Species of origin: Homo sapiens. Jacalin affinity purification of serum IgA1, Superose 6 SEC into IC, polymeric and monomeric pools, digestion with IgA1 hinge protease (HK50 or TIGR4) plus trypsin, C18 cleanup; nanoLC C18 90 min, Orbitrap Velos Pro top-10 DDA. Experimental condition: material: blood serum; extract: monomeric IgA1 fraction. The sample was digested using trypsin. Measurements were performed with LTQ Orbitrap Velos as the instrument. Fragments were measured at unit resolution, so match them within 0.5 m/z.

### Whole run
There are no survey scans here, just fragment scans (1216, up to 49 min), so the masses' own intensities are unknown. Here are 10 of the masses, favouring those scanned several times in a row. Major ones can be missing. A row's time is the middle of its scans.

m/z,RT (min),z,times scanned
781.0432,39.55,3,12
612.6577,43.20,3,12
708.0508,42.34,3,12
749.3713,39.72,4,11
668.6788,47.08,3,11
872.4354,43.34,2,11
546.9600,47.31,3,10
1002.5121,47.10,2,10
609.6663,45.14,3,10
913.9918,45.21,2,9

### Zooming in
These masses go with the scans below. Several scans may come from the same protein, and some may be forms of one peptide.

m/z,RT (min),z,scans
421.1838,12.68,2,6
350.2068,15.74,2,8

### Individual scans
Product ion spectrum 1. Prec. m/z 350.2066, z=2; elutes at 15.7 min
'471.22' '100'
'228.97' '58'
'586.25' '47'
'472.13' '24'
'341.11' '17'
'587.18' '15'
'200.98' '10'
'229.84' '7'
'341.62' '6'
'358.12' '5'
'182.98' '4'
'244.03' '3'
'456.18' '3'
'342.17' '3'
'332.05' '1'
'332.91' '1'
ID: LSASPPK (60%); IGGDLPK (30%); IIGGDPK (5%)
Different peptides fit this precursor.
Fragment matches for the leading candidate:
586.25 y6
341.11 y3 or b4-H2O
587.18 y6+i
200.98 b2
182.98 b2-H2O
456.18 b5

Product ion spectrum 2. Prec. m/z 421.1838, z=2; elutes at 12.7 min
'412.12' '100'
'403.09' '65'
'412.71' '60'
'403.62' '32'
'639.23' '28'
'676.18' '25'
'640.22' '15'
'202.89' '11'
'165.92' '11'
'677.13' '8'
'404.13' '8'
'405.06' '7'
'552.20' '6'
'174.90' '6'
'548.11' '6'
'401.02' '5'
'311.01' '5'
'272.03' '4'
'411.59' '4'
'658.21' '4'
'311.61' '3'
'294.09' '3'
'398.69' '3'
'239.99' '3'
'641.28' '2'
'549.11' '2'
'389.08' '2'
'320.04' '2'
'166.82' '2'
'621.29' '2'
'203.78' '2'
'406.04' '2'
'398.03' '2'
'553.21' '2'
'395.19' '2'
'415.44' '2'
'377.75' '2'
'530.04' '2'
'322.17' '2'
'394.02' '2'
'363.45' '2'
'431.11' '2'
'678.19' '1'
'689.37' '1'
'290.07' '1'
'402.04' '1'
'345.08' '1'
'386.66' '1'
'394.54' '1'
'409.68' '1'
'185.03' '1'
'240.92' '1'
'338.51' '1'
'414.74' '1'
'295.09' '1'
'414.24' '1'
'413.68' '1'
ID: DSSEEFK (95%)
Fragment matches:
412.12 parent-H2O²⁺
639.23 y5
640.22 y5+i
202.89 b2
552.20 y4
548.11 b5
401.02 b4-H2O
272.03 b3-H2O
294.09 y2
549.11 b5+i
621.29 y5-H2O
553.21 y4+i
402.04 b4-H2O+i

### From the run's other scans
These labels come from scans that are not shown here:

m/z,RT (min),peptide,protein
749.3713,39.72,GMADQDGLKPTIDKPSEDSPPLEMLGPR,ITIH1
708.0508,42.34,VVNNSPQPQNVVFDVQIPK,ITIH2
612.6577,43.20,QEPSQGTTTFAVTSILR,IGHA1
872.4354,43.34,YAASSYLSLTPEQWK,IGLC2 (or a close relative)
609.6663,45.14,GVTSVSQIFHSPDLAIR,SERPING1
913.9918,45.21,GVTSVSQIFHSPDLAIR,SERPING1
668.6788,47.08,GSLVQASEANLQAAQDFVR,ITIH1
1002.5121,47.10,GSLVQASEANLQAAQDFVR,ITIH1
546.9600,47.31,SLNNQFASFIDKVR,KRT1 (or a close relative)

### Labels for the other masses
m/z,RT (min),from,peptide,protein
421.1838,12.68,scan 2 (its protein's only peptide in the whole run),DSSEEFK,STARD9 (rests on one peptide)
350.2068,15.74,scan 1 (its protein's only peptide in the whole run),LSASPPK (uncertain),"USP33, if the peptide is right (rests on one peptide)"
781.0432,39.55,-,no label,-